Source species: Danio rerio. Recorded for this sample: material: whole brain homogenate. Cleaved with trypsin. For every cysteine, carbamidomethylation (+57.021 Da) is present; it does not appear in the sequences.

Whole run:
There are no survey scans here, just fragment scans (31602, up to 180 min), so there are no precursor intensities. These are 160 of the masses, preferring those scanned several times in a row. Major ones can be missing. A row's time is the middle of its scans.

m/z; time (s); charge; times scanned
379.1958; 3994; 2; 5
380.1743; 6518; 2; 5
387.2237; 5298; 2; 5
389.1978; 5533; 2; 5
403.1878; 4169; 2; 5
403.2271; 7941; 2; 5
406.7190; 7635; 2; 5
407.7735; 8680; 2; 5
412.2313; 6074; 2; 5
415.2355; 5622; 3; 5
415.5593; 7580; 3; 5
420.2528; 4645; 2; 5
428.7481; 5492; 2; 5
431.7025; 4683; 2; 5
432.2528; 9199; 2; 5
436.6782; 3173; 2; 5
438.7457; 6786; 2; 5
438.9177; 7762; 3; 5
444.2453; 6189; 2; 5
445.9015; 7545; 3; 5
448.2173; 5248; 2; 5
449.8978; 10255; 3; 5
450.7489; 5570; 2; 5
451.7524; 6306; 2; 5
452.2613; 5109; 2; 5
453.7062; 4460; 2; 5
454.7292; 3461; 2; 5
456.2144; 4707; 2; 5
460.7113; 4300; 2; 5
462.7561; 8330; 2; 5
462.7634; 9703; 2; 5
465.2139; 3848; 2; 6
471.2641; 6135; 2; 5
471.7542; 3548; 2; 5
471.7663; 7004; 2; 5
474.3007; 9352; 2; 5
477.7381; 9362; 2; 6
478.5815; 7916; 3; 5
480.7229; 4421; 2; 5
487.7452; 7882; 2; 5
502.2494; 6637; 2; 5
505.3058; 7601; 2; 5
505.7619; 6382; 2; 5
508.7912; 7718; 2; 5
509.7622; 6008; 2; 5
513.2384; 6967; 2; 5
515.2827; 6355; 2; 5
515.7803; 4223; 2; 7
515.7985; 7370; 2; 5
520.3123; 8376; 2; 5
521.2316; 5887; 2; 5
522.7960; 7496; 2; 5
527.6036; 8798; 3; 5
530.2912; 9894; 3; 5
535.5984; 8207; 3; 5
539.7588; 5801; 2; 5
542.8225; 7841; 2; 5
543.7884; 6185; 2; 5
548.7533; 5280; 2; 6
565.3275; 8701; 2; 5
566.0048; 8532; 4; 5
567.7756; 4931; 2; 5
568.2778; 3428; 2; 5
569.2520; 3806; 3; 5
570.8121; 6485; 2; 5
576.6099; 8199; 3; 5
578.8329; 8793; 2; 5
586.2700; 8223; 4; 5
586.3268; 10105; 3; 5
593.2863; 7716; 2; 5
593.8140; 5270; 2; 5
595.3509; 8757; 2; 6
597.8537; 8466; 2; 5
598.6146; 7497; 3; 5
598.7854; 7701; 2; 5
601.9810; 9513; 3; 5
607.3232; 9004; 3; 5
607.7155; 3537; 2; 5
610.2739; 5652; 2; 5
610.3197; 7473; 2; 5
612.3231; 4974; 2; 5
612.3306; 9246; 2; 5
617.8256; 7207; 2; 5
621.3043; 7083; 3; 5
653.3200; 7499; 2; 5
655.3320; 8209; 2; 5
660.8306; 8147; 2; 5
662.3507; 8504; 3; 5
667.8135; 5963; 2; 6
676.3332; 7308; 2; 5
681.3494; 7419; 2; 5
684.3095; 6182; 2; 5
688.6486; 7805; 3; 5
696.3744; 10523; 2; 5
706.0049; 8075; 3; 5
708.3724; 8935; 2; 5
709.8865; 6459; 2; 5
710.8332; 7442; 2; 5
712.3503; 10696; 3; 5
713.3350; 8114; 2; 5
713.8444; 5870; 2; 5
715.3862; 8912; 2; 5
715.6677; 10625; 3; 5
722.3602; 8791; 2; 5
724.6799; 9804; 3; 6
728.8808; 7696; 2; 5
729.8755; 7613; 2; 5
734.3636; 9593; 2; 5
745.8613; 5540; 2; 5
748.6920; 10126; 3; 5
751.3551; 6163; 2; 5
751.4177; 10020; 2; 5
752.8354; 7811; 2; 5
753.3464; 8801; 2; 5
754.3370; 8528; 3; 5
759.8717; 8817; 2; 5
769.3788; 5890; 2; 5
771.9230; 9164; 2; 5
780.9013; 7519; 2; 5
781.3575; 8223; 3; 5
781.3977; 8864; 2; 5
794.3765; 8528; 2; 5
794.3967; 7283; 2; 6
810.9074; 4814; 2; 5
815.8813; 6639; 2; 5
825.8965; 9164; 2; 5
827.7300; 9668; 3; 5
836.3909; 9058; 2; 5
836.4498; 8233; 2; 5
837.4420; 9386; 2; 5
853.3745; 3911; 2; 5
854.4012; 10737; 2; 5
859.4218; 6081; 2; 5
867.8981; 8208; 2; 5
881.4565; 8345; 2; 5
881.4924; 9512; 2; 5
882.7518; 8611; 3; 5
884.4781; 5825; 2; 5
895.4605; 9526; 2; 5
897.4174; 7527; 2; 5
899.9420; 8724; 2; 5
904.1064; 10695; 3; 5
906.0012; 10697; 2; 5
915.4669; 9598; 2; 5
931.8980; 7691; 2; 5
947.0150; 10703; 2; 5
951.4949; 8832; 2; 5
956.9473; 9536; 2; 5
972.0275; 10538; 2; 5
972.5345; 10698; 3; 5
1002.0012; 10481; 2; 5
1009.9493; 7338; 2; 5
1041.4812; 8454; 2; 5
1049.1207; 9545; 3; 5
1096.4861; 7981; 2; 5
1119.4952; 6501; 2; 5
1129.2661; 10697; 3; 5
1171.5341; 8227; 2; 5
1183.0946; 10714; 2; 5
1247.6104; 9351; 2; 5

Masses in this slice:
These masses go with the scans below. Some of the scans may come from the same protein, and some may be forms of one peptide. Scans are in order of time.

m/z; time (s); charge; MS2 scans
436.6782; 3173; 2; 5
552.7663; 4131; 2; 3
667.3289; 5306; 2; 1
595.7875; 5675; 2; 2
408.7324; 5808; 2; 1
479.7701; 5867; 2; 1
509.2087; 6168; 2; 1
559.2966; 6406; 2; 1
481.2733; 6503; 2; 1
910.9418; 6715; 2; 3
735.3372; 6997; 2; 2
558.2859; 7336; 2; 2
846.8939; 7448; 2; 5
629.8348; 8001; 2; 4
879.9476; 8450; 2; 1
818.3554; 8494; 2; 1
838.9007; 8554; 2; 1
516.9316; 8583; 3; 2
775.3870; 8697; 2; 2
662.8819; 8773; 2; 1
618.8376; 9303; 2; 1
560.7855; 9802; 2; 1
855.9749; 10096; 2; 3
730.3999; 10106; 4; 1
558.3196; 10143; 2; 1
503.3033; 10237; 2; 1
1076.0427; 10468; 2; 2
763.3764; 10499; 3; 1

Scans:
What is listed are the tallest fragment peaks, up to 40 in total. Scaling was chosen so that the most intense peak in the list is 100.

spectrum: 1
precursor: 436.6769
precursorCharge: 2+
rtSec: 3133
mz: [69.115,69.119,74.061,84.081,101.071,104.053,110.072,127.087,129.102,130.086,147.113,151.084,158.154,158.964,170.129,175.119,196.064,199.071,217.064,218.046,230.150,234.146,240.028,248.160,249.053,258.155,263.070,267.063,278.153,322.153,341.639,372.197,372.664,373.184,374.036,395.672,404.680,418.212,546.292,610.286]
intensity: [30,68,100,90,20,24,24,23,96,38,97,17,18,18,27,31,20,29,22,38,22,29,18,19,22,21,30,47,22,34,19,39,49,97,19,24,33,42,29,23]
Candidate: M(ox)DSQM(ox)TK
Confidence: very strong
Protein: Syntaxin-1B (stx1b, Q9I9P6)
Ion assignments: imm(T) (74.061); imm(K-NH3) (84.081); imm(Q) (101.071); imm(M) (104.053); y1-H2O (129.102); y1-NH3 (130.086); y1 (147.113); b2-CH4SO (199.071); y2-H2O (230.150); y2 (248.160); b2 (263.070); precursor-CH4SO 2+ (404.680); y5-CH4SO (546.292); y5 (610.286)

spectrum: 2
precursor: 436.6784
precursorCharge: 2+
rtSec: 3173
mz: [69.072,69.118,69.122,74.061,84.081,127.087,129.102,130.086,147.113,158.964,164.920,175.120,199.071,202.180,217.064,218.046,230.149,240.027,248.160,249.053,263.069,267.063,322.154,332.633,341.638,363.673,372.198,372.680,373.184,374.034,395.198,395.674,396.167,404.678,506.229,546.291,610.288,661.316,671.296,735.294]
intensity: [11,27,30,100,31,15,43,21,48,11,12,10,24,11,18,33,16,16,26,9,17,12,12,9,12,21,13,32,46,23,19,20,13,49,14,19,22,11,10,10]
Same precursor as scan 1. Shared peaks include that scan's b2, y1, y2 and y5.
Candidate: M(ox)DSQM(ox)TK
Confidence: very strong
Protein: Syntaxin-1B (stx1b, Q9I9P6)
Ion assignments: imm(T) (74.061); imm(K-NH3) (84.081); y1-H2O (129.102); y1-NH3 (130.086); y1 (147.113); b2-CH4SO (199.071); y2-H2O (230.149); y2 (248.160); b2 (263.069); y3 (395.198); precursor-CH4SO 2+ (404.678); y4-NH3 (506.229); y5-CH4SO (546.291); y5 (610.288); y6-CH4SO (661.316)

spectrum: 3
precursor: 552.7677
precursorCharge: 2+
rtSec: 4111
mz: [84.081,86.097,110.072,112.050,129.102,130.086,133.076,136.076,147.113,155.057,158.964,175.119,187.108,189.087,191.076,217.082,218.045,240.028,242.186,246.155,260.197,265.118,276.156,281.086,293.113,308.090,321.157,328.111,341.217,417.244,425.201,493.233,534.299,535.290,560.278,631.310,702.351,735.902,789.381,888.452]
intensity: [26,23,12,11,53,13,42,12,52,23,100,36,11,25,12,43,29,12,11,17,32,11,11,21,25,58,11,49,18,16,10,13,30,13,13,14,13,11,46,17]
Candidate: SEVSAAEQQR
Confidence: very strong
Protein: Plectin isoform X1 (plecb, A0A8M9PDC8)
Ion assignments: y1 (175.119); a2 (189.087); b2 (217.082); y4 (560.278); y5 (631.310); y6 (702.351); y7 (789.381); y8 (888.452)

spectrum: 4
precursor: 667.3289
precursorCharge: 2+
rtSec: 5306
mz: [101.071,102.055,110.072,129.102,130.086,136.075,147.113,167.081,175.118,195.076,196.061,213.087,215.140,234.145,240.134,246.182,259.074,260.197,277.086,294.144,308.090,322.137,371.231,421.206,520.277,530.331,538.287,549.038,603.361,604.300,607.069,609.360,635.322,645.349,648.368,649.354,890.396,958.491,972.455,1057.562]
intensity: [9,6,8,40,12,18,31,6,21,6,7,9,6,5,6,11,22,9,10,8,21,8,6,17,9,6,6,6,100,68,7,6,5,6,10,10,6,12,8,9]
Candidate: EM(ox)VNAQQEQIK
Confidence: strong
Protein: Plectin isoform X1 (plecb, A0A8M9PDC8)
Ion assignments: imm(Q) (101.071); a1 (102.055); y1-H2O (129.102); y1-NH3 (130.086); y1 (147.113); b2-CH4SO (213.087); b2-H2O (259.074); y2 (260.197); b2 (277.086); y3-NH3 (371.231); y9-H2O 2+ (520.277); precursor-CH4SO 2+ (635.322); y5 (645.349); y8 (958.491); y9 (1057.562)

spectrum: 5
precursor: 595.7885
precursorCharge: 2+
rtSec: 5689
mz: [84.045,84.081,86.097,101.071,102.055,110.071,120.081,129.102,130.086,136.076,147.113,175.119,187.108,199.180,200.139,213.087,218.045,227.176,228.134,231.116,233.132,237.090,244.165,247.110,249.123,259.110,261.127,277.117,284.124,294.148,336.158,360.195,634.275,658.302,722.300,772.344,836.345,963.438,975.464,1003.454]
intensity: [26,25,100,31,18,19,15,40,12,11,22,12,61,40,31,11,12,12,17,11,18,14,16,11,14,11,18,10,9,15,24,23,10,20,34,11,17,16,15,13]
Candidate: ILQNPTDDM(ox)K
Confidence: very strong
Protein: Plectin isoform X1 (plecb, A0A8M9PDC8)
Ion assignments: imm(Q-NH3) (84.045); imm(K-NH3) (84.081); imm(L/I) (86.097); imm(Q) (101.071); y1-H2O (129.102); y1-NH3 (130.086); y1 (147.113); a2 (199.180); b2 (227.176); y2 (294.148); y6-CH4SO (658.302); y6 (722.300); y7-CH4SO (772.344); y7 (836.345)

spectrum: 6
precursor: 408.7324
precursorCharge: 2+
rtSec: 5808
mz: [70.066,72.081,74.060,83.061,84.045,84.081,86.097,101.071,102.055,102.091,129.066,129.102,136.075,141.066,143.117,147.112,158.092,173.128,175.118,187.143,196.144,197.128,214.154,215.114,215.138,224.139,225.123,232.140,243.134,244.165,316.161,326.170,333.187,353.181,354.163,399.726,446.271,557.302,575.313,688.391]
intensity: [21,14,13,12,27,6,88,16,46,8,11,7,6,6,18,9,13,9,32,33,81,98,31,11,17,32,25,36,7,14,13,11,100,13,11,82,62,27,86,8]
Candidate: QLEITGR
Confidence: very strong
Protein: Syntaxin-1B (stx1b, Q9I9P6)
Ion assignments: imm(T) (74.060); imm(E-H2O) (84.045); imm(L/I) (86.097); a1 (101.071); imm(E) (102.055); y1-NH3 (158.092); y1 (175.118); int. IT-CO (187.143); int. IT-H2O (197.128); a2 (214.154); y2-NH3 (215.114); int. IT (215.138); b2-H2O (224.139); b2-NH3 (225.123); y2 (232.140); int. LE (243.134); y3-NH3 (316.161); y3 (333.187); b3-H2O (353.181); b3-NH3 (354.163); precursor-H2O 2+ (399.726); y4 (446.271); y5-H2O (557.302); y5 (575.313); y6 (688.391)

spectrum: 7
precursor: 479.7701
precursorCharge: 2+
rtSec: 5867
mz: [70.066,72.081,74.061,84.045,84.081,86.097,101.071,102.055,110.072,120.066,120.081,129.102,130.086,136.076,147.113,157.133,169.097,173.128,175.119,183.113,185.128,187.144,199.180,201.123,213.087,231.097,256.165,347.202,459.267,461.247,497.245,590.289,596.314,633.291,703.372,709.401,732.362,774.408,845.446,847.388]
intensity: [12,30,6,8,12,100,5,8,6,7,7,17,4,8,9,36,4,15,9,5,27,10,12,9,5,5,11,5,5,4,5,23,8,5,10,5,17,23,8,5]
Candidate: LAAINEATR
Confidence: very strong
Protein: Plectin isoform X1 (plecb, A0A8M9PDC8)
Ion assignments: imm(T) (74.061); imm(E-H2O) (84.045); imm(L/I) (86.097); imm(E) (102.055); a2 (157.133); y1 (175.119); b2 (185.128); b3 (256.165); y3 (347.202); y5 (590.289); y6 (703.372); y7 (774.408); y8 (845.446)

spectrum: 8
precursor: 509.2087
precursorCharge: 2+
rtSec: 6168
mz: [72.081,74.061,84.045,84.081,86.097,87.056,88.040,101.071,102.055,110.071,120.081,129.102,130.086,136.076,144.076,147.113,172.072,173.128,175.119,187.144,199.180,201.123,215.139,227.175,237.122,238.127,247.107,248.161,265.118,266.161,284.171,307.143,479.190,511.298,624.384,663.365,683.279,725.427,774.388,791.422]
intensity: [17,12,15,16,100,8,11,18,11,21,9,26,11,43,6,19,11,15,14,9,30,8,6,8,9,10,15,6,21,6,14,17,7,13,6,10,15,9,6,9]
Candidate: NGYGFGDCK
Confidence: very strong
Protein: Serine/arginine-rich splicing factor 9 (srsf9, F1QVC6)
Ion assignments: imm(K-NH3) (84.081); a1 (87.056); imm(D) (88.040); imm(F) (120.081); y1-H2O (129.102); y1-NH3 (130.086); imm(Y) (136.076); a2 (144.076); y1 (147.113); b2 (172.072); y2 (307.143); y4 (479.190); y6 (683.279)

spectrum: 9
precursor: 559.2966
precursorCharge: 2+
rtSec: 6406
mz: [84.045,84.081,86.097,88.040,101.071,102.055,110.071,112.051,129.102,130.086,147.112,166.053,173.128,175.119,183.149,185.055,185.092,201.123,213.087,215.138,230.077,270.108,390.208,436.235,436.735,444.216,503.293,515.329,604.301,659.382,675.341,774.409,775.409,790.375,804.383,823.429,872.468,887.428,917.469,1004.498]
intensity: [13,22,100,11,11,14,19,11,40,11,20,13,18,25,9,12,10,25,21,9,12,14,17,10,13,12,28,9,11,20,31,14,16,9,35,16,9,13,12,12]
Candidate: LSIEAQETAR
Confidence: very strong
Protein: Plectin isoform X1 (plecb, A0A8M9PDC8)
Ion assignments: imm(E-H2O) (84.045); imm(L/I) (86.097); imm(Q) (101.071); imm(E) (102.055); a2 (173.128); y1 (175.119); b2 (201.123); y5 (604.301); y6 (675.341); y7 (804.383); y8 (917.469); y9 (1004.498)

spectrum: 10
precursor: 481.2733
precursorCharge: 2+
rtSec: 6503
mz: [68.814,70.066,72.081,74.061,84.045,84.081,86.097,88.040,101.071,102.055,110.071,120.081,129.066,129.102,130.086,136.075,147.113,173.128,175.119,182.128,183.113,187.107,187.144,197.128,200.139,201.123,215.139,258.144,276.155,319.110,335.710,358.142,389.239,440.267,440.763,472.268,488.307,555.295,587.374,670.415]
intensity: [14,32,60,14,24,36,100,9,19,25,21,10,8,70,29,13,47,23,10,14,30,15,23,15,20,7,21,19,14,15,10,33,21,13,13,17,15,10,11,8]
Candidate: QVM(ox)VVLEK
Confidence: very strong
Protein: Caprin-1b isoform X2 (caprin1b, A0A8M9P113)
Ion assignments: imm(V) (72.081); imm(E-H2O) (84.045); imm(K-NH3) (84.081); imm(L/I) (86.097); a1 (101.071); imm(E) (102.055); y1-H2O (129.102); y1-NH3 (130.086); y1 (147.113); a2 (200.139); y2-H2O (258.144); y2 (276.155); b3-NH3 (358.142); y3 (389.239); precursor-H2O 2+ (472.268); y4 (488.307); b5-H2O (555.295); y5 (587.374); y6-CH4SO (670.415)

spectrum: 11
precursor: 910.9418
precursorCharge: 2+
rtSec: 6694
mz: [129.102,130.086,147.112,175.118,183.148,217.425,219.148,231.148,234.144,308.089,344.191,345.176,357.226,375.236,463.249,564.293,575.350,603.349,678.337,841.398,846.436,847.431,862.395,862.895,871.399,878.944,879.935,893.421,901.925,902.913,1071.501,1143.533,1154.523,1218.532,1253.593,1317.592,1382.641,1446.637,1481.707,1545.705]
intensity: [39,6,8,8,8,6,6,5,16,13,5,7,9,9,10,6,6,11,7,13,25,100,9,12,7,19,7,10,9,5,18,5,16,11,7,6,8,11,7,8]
Candidate: KFVEVM(ox)TEYNTTQSK
Confidence: very strong
Protein: Syntaxin-1B (stx1b, Q9I9P6)
Ion assignments: y1-H2O (129.102); y1-NH3 (130.086); y1 (147.112); y2 (234.144); y3-H2O (344.191); y3-NH3 (345.176); b3-H2O (357.226); b3 (375.236); y4 (463.249); y5 (564.293); a5 (575.350); b5 (603.349); y6 (678.337); y7 (841.398); precursor-CH4SO 2+ (878.944); precursor-H2O 2+ (901.925); y9 (1071.501); b9 (1143.533); y10-CH4SO (1154.523); y10 (1218.532); y11-CH4SO (1253.593); y11 (1317.592); y12-CH4SO (1382.641); y12 (1446.637); y13-CH4SO (1481.707); y13 (1545.705)

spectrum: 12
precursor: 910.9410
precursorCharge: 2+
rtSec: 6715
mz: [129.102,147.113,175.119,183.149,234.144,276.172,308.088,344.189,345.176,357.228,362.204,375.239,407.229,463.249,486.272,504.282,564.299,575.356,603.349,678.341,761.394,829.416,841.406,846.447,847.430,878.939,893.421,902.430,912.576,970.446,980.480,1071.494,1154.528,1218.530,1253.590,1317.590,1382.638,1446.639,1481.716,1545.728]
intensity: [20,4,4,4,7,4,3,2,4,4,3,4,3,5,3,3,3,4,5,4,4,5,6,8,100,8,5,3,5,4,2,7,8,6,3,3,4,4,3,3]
The same precursor as scan 11 and at about the same time. The peaks in common include that scan's y4, y5, y6, y7, y9, y10, y11 and y12.
Candidate: KFVEVM(ox)TEYNTTQSK
Confidence: very strong
Protein: Syntaxin-1B (stx1b, Q9I9P6)
Ion assignments: y1-H2O (129.102); y1 (147.113); y2 (234.144); b2 (276.172); y3-H2O (344.189); y3-NH3 (345.176); b3-H2O (357.228); y3 (362.204); b3 (375.239); y4 (463.249); b4-H2O (486.272); b4 (504.282); y5 (564.299); a5 (575.356); b5 (603.349); y6 (678.341); y7 (841.406); precursor-CH4SO 2+ (878.939); precursor-NH3 2+ (902.430); y8 (970.446); b8 (980.480); y9 (1071.494); y10-CH4SO (1154.528); y10 (1218.530); y11 (1317.590); y12-CH4SO (1382.638); y12 (1446.639); y13-CH4SO (1481.716)

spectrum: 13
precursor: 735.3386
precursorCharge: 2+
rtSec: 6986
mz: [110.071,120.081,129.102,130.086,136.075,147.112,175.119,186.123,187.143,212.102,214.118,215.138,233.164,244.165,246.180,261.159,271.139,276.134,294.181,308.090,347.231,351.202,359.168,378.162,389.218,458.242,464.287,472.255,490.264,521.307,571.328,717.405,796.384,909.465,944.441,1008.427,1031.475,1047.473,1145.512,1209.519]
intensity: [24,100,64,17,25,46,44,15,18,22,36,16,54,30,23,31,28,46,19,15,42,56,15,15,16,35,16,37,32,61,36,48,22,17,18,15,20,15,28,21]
Candidate: LFNSSDNM(ox)QIER
Confidence: strong
Protein: Plectin isoform X1 (plecb, A0A8M9PDC8)
Ion assignments: imm(F) (120.081); y1 (175.119); a2 (233.164); b2 (261.159); y8-CH4SO (944.441); y8 (1008.427); y9-CH4SO (1031.475); y10-CH4SO (1145.512); y10 (1209.519)

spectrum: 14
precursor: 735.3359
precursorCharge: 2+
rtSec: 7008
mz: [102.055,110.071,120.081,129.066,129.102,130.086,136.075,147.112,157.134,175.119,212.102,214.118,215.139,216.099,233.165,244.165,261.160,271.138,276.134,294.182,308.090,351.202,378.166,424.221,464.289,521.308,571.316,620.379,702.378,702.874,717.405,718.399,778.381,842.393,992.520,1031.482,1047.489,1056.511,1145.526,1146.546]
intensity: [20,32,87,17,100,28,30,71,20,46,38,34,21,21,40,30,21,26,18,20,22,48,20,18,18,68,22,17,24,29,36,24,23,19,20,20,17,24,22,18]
Candidate: LFNSSDNM(ox)QIER
Confidence: weak
Protein: Plectin isoform X1 (plecb, A0A8M9PDC8), if the peptide is right
Ion assignments: imm(E) (102.055); imm(F) (120.081); y1 (175.119); a2 (233.165); b2 (261.160); y9-CH4SO (1031.482)

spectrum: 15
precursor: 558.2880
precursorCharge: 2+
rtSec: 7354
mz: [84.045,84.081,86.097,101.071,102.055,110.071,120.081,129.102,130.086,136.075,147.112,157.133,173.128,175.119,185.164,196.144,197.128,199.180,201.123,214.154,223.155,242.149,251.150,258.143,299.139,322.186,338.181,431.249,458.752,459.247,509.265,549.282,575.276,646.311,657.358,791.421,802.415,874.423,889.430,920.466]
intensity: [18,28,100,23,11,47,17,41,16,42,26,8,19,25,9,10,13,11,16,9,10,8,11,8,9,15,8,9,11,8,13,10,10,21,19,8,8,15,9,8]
Candidate: QLDIAAEAER
Confidence: strong
Protein: Plectin isoform X1 (plecb, A0A8M9PDC8)
Ion assignments: imm(E-H2O) (84.045); imm(L/I) (86.097); a1 (101.071); imm(E) (102.055); y1 (175.119); a2 (214.154); b2 (242.149); precursor-H2O 2+ (549.282); y5 (575.276); y6 (646.311); y8 (874.423)

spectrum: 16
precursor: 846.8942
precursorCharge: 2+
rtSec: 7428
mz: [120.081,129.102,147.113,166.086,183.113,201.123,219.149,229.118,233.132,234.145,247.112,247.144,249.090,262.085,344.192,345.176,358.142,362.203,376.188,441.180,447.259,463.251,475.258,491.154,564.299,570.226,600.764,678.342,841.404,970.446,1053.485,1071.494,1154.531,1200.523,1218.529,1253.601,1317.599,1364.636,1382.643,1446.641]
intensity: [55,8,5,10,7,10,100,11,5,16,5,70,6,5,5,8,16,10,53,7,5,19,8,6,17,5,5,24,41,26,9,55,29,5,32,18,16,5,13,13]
Compared with scan 12, the neutral mass is about 128.09 Da lighter. The peaks in common include scan 12's y5, y6, y7, y8, y9, y10, y11 and y12. Shifted by that mass: that scan's b3 to 247.144 (b2 here), b4 to 376.188 (b3 here), b5 to 475.258 (b4 here).
Candidate: FVEVM(ox)TEYNTTQSK
Confidence: very strong
Protein: Syntaxin-1B (stx1b, Q9I9P6)
Ion assignments: imm(F) (120.081); y1-H2O (129.102); y1 (147.113); int. VE-CO (201.123); a2 (219.149); int. VE (229.118); y2 (234.145); int. VM(ox) (247.112); b2 (247.144); int. M(ox)T (249.090); y3-H2O (344.192); y3-NH3 (345.176); y3 (362.203); b3 (376.188); a4 (447.259); y4 (463.251); b4 (475.258); y5 (564.299); y10-H2O 2+ (600.764); y6 (678.342); y7 (841.404); y8 (970.446); y9-H2O (1053.485); y9 (1071.494); y10-CH4SO (1154.531); y10-H2O (1200.523); y10 (1218.529); y11-CH4SO (1253.601); y11 (1317.599); y12-CH4SO (1382.643); y12 (1446.641)

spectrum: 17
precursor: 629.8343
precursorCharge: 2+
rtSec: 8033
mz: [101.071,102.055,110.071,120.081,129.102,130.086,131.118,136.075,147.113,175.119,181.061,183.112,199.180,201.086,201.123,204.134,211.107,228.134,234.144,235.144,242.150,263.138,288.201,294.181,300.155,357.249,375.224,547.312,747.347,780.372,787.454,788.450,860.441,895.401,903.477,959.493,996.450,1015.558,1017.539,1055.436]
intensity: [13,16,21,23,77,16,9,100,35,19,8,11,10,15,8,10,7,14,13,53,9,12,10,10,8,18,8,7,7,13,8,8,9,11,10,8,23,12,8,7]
Candidate: LNQDQLEALSK
Confidence: very strong
Protein: Caprin-1b isoform X2 (caprin1b, A0A8M9P113)
Ion assignments: imm(Q) (101.071); imm(E) (102.055); y1-H2O (129.102); y1-NH3 (130.086); y1 (147.113); b2-NH3 (211.107); b2 (228.134); y2 (234.144); y5 (547.312); y7 (788.450); y8 (903.477)
Another precursor seems to contribute: VYTDFEEVEK, 2+, precursor 629.80. Ions: b2 (263.138); y3 (375.224); y6 (780.372); y7 (895.401); y8 (996.450)

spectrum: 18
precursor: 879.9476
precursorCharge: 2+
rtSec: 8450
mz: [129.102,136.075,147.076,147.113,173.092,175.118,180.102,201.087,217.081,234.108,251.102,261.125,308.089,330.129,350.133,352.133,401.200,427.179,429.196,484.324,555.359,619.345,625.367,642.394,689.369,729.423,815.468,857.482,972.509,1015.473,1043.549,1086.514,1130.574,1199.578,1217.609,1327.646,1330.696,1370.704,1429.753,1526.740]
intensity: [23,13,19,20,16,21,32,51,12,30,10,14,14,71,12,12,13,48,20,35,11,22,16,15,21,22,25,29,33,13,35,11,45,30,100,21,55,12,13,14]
Candidate: AEEVLSSADQSSAPVLR
Confidence: very strong
Protein: Plectin isoform X1 (plecb, A0A8M9PDC8)
Ion assignments: a2 (173.092); y1 (175.118); b2 (201.087); b3 (330.129); a4 (401.200); b4 (429.196); y4 (484.324); y5 (555.359); y6-NH3 (625.367); y6 (642.394); y7 (729.423); y8 (857.482); y9 (972.509); y10 (1043.549); y11 (1130.574); y12 (1217.609); y13 (1330.696); y14 (1429.753)

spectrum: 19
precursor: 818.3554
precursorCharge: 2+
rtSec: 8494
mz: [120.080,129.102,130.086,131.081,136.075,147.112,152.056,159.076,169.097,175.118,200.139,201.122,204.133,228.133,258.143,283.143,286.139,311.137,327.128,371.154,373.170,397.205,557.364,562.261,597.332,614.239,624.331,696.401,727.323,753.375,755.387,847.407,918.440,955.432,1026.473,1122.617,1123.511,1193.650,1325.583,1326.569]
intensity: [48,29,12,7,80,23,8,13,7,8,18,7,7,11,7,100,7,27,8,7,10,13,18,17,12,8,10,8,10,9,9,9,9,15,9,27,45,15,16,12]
Candidate: YFSDPASDENISYK
Confidence: strong
Protein: Plectin isoform X1 (plecb, A0A8M9PDC8)
Ion assignments: imm(F) (120.080); y1-H2O (129.102); y1-NH3 (130.086); int. AS-CO (131.081); imm(Y) (136.075); y1 (147.112); int. AS (159.076); int. PA (169.097); int. NI-CO (200.139); int. IS (201.122); int. NI (228.133); a2 (283.143); b2 (311.137); int. SDPA (371.154); y3 (397.205); y10 2+ (562.261); int. PASDEN (614.239); y5 (624.331); y6 (753.375); y8 (955.432); y9 (1026.473); y10 (1123.511); y12 (1325.583)

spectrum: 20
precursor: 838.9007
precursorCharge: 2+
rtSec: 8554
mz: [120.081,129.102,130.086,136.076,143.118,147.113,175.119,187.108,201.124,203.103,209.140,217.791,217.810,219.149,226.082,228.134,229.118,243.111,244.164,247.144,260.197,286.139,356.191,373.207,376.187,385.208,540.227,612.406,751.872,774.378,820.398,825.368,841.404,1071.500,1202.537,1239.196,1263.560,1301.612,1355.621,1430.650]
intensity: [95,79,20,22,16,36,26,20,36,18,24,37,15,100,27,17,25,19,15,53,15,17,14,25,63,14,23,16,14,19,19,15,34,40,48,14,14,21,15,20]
Against scan 16, this peptide measures about 15.99 Da lighter. Shared peaks include that scan's b2, b3, y1, y7 and y9. Shifted by that mass: that scan's y10 to 1202.537, y11 to 1301.612, y12 to 1430.650.
Candidate: FVEVMTEYNTTQSK
Confidence: strong
Protein: Syntaxin-1B (stx1b, Q9I9P6)
Ion assignments: imm(F) (120.081); y1-H2O (129.102); y1-NH3 (130.086); imm(Y) (136.076); y1 (147.113); int. VE-CO (201.124); int. TT (203.103); a2 (219.149); int. VE (229.118); b2 (247.144); b3 (376.187); y7 (841.404); y9 (1071.500); y10 (1202.537); y11 (1301.612); y12 (1430.650)

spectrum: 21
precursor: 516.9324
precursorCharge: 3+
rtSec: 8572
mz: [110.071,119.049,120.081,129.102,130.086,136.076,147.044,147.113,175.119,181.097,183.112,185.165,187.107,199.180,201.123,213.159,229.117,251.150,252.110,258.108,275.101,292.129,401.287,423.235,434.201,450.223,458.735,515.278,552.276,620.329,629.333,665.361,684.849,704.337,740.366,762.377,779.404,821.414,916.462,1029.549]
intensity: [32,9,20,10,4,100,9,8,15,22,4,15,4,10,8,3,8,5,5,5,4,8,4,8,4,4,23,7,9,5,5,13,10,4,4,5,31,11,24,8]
Candidate: YQEVIHNLEFTR
Confidence: very strong
Protein: Caprin-1b isoform X2 (caprin1b, A0A8M9P113)
Ion assignments: imm(H) (110.071); imm(F) (120.081); imm(Y) (136.076); y1 (175.119); int. VI-CO (185.165); int. EV-CO (201.123); int. VI (213.159); int. EV (229.117); int. IH (251.150); int. HN (252.110); int. QE (258.108); b2-NH3 (275.101); b2 (292.129); y3 (423.235); b7-NH3 2+ (434.201); y7-NH3 2+ (450.223); y7 2+ (458.735); y8 2+ (515.278); y4 (552.276); y10-H2O 2+ (620.329); y10 2+ (629.333); y5 (665.361); y11-NH3 2+ (684.849); y6-NH3 (762.377); y6 (779.404); y7 (916.462); y8 (1029.549)

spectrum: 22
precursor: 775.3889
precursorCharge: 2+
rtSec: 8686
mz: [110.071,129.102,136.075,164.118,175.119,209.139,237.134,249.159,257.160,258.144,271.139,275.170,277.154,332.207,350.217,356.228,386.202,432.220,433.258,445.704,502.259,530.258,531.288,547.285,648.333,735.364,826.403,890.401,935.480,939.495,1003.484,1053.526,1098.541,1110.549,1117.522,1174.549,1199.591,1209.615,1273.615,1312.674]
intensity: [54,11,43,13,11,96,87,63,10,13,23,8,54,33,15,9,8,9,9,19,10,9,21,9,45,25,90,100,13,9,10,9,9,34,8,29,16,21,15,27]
Candidate: IYVGNLPM(ox)DVQER
Confidence: very strong
Protein: Serine/arginine-rich splicing factor 9 (srsf9, F1QVC6)
Ion assignments: imm(Y) (136.075); y1 (175.119); a2 (249.159); int. VGN (271.139); b2 (277.154); y3 (432.220); y7 2+ (445.704); b5-NH3 (530.258); y4 (531.288); b5 (547.285); y7-CH4SO (826.403); y7 (890.401); y8 (1003.484); y9-CH4SO (1053.526); y10-CH4SO (1110.549); y9 (1117.522); y10 (1174.549); y11-CH4SO (1209.615); y11 (1273.615)

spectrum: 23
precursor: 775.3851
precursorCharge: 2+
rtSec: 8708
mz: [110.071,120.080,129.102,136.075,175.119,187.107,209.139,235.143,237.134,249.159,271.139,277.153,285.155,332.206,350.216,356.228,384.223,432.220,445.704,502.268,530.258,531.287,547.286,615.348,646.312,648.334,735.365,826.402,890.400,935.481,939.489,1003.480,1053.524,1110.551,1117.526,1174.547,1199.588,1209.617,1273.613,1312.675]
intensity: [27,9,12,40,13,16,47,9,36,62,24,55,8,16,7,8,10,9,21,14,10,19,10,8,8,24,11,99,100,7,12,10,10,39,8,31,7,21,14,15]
Same precursor as scan 22 and at about the same time. The peaks in common include scan 22's y3, y4, y7, y7 2+, y8, y9, y10 and y11.
Candidate: IYVGNLPM(ox)DVQER
Confidence: very strong
Protein: Serine/arginine-rich splicing factor 9 (srsf9, F1QVC6)
Ion assignments: imm(Y) (136.075); y1 (175.119); a2 (249.159); int. VGN (271.139); b2 (277.153); int. GNL (285.155); int. VGNL (384.223); y3 (432.220); y7 2+ (445.704); b5-NH3 (530.258); y4 (531.287); b5 (547.286); y5 (646.312); y7-CH4SO (826.402); y7 (890.400); y8-CH4SO (939.489); y8 (1003.480); y9-CH4SO (1053.524); y10-CH4SO (1110.551); y9 (1117.526); y10 (1174.547); y11-CH4SO (1209.617); y11 (1273.613)

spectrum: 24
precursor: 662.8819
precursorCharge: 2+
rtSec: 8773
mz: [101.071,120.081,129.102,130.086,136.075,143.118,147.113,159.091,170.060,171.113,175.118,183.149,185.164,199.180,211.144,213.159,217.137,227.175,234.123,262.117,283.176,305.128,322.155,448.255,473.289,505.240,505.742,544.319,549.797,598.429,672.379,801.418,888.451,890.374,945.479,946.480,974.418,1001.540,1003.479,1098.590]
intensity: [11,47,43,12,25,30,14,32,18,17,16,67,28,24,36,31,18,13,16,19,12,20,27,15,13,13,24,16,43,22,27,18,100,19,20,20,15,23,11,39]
Candidate: LLPLSEQAINAR
Confidence: very strong
Protein: Plectin isoform X1 (plecb, A0A8M9PDC8)
Ion assignments: imm(Q) (101.071); y1 (175.118); a2 (199.180); b2 (227.175); y5 (544.319); y10 2+ (549.797); y6 (672.379); y7 (801.418); y8 (888.451); y9 (1001.540); y10 (1098.590)

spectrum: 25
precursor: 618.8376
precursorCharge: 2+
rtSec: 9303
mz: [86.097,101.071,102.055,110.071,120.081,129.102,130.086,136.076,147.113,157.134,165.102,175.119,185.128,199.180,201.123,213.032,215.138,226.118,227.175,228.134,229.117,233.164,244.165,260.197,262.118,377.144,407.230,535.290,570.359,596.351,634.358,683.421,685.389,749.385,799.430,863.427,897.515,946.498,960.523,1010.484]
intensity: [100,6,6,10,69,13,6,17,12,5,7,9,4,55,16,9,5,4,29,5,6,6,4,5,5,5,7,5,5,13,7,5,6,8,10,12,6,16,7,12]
Candidate: LLFNDVQM(ox)LK
Confidence: very strong
Protein: Plectin isoform X1 (plecb, A0A8M9PDC8)
Ion assignments: imm(L/I) (86.097); imm(Q) (101.071); imm(F) (120.081); y1-H2O (129.102); y1-NH3 (130.086); y1 (147.113); a2 (199.180); b2 (227.175); int. VQ (228.134); y2 (260.197); int. FN (262.118); int. FND (377.144); y3 (407.230); y4 (535.290); y5-CH4SO (570.359); y5 (634.358); y6-CH4SO (685.389); y6 (749.385); y7-CH4SO (799.430); y7 (863.427); y8-CH4SO (946.498)

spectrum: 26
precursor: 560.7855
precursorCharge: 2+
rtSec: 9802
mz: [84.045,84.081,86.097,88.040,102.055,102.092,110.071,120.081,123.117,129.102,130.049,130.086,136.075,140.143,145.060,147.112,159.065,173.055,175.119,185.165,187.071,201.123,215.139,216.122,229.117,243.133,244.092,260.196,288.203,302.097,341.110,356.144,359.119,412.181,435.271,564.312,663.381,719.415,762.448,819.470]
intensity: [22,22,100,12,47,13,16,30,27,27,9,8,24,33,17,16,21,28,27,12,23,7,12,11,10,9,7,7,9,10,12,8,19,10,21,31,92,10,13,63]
Candidate: DGEGVVEFLR
Confidence: very strong
Protein: Serine/arginine-rich splicing factor 9 (srsf9, F1QVC6)
Ion assignments: imm(E-H2O) (84.045); imm(L/I) (86.097); a1 (88.040); imm(E) (102.055); imm(F) (120.081); a2 (145.060); b2 (173.055); y1 (175.119); int. GE (187.071); int. VE-CO (201.123); int. VE (229.117); int. GEG (244.092); y2 (288.203); b3 (302.097); b4-H2O (341.110); b4 (359.119); y3 (435.271); y4 (564.312); y5 (663.381); y6 (762.448); y7 (819.470)

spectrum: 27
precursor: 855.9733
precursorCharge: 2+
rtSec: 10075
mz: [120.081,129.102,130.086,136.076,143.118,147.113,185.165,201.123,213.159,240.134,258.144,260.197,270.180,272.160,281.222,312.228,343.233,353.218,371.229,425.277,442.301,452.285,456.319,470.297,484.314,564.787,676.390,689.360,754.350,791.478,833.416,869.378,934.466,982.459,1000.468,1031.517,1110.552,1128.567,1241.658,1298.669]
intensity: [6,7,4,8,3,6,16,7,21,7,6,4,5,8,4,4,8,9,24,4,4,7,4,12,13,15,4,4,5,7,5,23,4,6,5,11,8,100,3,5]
Candidate: VIVTGLPPTGSWQDLK
Confidence: very strong
Protein: Serine/arginine-rich splicing factor 9 (srsf9, F1QVC6)
Ion assignments: y1-H2O (129.102); y1-NH3 (130.086); y1 (147.113); a2 (185.165); int. VT (201.123); b2 (213.159); int. VTG-H2O (240.134); int. VTG (258.144); y2 (260.197); int. TGL (272.160); b3 (312.228); int. IVTG (371.229); a5 (442.301); b5-H2O (452.285); b5 (470.297); y10 2+ (564.787); y5 (689.360); y7 (833.416); y8 (934.466); y9 (1031.517); y10-H2O (1110.552); y10 (1128.567); y11 (1241.658); y12 (1298.669)

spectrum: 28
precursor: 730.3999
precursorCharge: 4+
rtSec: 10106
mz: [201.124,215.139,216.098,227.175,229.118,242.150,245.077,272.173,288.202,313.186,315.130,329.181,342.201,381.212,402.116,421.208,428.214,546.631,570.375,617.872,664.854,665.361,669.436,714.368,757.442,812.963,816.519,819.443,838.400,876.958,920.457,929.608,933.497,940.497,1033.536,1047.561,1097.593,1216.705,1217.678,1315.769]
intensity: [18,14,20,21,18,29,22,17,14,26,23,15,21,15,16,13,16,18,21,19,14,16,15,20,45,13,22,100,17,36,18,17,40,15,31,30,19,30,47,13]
Candidate: LLDAQIATGGIIDPINSHRVPNEIAYK
Confidence: strong
Protein: Plectin isoform X1 (plecb, A0A8M9PDC8)
Ion assignments: int. TGG (216.098); b2 (227.175); int. AQI (313.186); int. DAQ (315.130); int. TGGI (329.181); b3 (342.201); y3 (381.212); int. LDAQ (428.214); y14 3+ (546.631); y12 2+ (714.368); y14 2+ (819.443); y15 2+ (876.958); y8 (933.497); b10 (940.497); y20 2+ (1097.593)

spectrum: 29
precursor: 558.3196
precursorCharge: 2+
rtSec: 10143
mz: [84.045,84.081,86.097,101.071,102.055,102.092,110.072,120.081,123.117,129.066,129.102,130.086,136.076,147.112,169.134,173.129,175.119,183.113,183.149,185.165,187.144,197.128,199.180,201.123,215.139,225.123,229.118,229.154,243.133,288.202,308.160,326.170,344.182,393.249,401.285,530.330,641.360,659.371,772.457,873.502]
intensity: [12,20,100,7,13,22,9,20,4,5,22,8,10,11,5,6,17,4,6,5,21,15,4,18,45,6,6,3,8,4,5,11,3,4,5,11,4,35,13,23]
Candidate: EITIEELIR
Confidence: very strong
Protein: Plectin isoform X1 (plecb, A0A8M9PDC8)
Ion assignments: imm(E-H2O) (84.045); imm(L/I) (86.097); a1 (102.055); y1 (175.119); a2 (215.139); b2-H2O (225.123); b2 (243.133); y2 (288.202); b3-H2O (326.170); b3 (344.182); y3 (401.285); y4 (530.330); y5-H2O (641.360); y5 (659.371); y6 (772.457); y7 (873.502)

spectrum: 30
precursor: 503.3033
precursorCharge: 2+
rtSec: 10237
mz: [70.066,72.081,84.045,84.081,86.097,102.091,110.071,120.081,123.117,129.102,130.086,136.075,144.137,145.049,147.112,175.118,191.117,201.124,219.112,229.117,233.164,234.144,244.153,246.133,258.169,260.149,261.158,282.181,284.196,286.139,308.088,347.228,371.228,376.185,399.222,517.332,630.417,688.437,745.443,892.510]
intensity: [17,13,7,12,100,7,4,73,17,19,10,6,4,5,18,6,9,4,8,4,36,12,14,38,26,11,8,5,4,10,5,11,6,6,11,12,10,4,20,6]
Candidate: LFDIGLLSK
Confidence: very strong
Protein: Plectin isoform X1 (plecb, A0A8M9PDC8)
Ion assignments: imm(K-NH3) (84.081); imm(L/I) (86.097); imm(F) (120.081); y1-H2O (129.102); y1-NH3 (130.086); y1 (147.112); int. LS (201.124); int. DI (229.117); a2 (233.164); y2 (234.144); b2 (261.158); int. IGL (284.196); int. DIG (286.139); y3 (347.228); int. GLLS (371.228); b3 (376.185); int. DIGL (399.222); y5 (517.332); y6 (630.417); y7 (745.443); y8 (892.510)

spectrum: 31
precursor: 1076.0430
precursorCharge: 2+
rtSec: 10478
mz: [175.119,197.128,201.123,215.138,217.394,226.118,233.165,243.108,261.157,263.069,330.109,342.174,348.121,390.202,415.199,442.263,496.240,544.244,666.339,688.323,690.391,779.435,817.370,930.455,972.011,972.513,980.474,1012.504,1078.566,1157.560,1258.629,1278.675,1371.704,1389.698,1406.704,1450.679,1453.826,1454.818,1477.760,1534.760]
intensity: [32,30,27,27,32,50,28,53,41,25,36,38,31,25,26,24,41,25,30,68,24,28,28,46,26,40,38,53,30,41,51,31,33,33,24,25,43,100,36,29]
Candidate: FLEVQYLTGGLIEPETEGR
Confidence: strong
Protein: Plectin isoform X1 (plecb, A0A8M9PDC8)
Ion assignments: y1 (175.119); a2 (233.165); b2 (261.157); b3 (390.202); y6 (688.323); y7 (817.370); y8 (930.455); y11 (1157.560); y12 (1258.629); y13 (1371.704); y14 (1534.760)

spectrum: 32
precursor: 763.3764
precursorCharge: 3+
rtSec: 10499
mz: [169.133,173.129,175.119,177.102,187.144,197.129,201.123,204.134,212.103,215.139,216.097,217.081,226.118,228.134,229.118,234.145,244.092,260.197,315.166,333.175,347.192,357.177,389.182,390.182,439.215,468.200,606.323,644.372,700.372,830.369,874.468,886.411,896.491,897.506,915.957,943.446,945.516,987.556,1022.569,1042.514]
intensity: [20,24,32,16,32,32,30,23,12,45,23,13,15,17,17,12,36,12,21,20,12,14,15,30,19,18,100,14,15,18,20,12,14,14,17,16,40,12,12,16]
Candidate: LTDQYQEASQHLWELLEGK
Confidence: strong
Protein: Caprin-1b isoform X2 (caprin1b, A0A8M9P113)
Ion assignments: a2 (187.144); b2-H2O (197.129); y2 (204.134); b2 (215.139); y3-H2O (315.166); y3 (333.175); y7 (874.468); y15 2+ (915.957); y8 (987.556)

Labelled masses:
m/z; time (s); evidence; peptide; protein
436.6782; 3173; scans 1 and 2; M(ox)DSQM(ox)TK; stx1b
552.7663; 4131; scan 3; SEVSAAEQQR; plecb
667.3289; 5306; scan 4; EM(ox)VNAQQEQIK; plecb
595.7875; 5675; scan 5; ILQNPTDDM(ox)K; plecb
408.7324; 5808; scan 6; QLEITGR; stx1b
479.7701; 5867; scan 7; LAAINEATR; plecb
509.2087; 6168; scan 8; NGYGFGDCK; srsf9
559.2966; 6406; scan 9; LSIEAQETAR; plecb
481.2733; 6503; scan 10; QVM(ox)VVLEK; caprin1b
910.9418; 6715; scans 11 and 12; KFVEVM(ox)TEYNTTQSK; stx1b
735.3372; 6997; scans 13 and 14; LFNSSDNM(ox)QIER; plecb
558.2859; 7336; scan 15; QLDIAAEAER; plecb
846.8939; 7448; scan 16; FVEVM(ox)TEYNTTQSK; stx1b
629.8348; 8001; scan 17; LNQDQLEALSK; caprin1b
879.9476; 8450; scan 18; AEEVLSSADQSSAPVLR; plecb
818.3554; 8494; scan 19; YFSDPASDENISYK; plecb
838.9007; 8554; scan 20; FVEVMTEYNTTQSK; stx1b
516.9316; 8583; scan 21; YQEVIHNLEFTR; caprin1b
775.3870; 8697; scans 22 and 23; IYVGNLPM(ox)DVQER; srsf9
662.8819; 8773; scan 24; LLPLSEQAINAR; plecb
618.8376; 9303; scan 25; LLFNDVQM(ox)LK; plecb
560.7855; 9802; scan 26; DGEGVVEFLR; srsf9
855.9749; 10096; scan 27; VIVTGLPPTGSWQDLK; srsf9
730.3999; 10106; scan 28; LLDAQIATGGIIDPINSHRVPNEIAYK; plecb
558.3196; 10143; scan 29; EITIEELIR; plecb
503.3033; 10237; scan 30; LFDIGLLSK; plecb
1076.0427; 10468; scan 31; FLEVQYLTGGLIEPETEGR; plecb
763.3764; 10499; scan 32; LTDQYQEASQHLWELLEGK; caprin1b

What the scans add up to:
- Scans 1, 2, 6, 11, 12, 16 and 20: 4 peptides of Syntaxin-1B (stx1b, Q9I9P6). These scans cover residues 125-139, 151-157 and 182-188 of its 288 residues.
- Scans 3, 4, 5, 7, 9, 13, 15, 18, 19, 24, 25, 28, 29, 30 and 31: 15 peptides of Plectin isoform X1 (plecb, A0A8M9PDC8). These scans cover residues 1849-1858, 2345-2356, 2454-2470, 3147-3156, 3245-3253, 3680-3689, 3772-3781, 3872-3882, 4048-4056, 4194-4220, 4231-4240, 4597-4608, 4895-4908, 5267-5275 and 5764-5782 of its 5908 residues. Scan 14 may belong here too.
- Scans 8, 22, 23, 26 and 27: 4 peptides of Serine/arginine-rich splicing factor 9 (srsf9, F1QVC6). These scans cover residues 6-18, 63-71, 111-126 and 143-152 of its 245 residues.
- Scans 10, 17, 21 and 32: 4 peptides of Caprin-1b isoform X2 (caprin1b, A0A8M9P113). These scans cover residues 44-51, 76-98 and 191-209 of its 694 residues.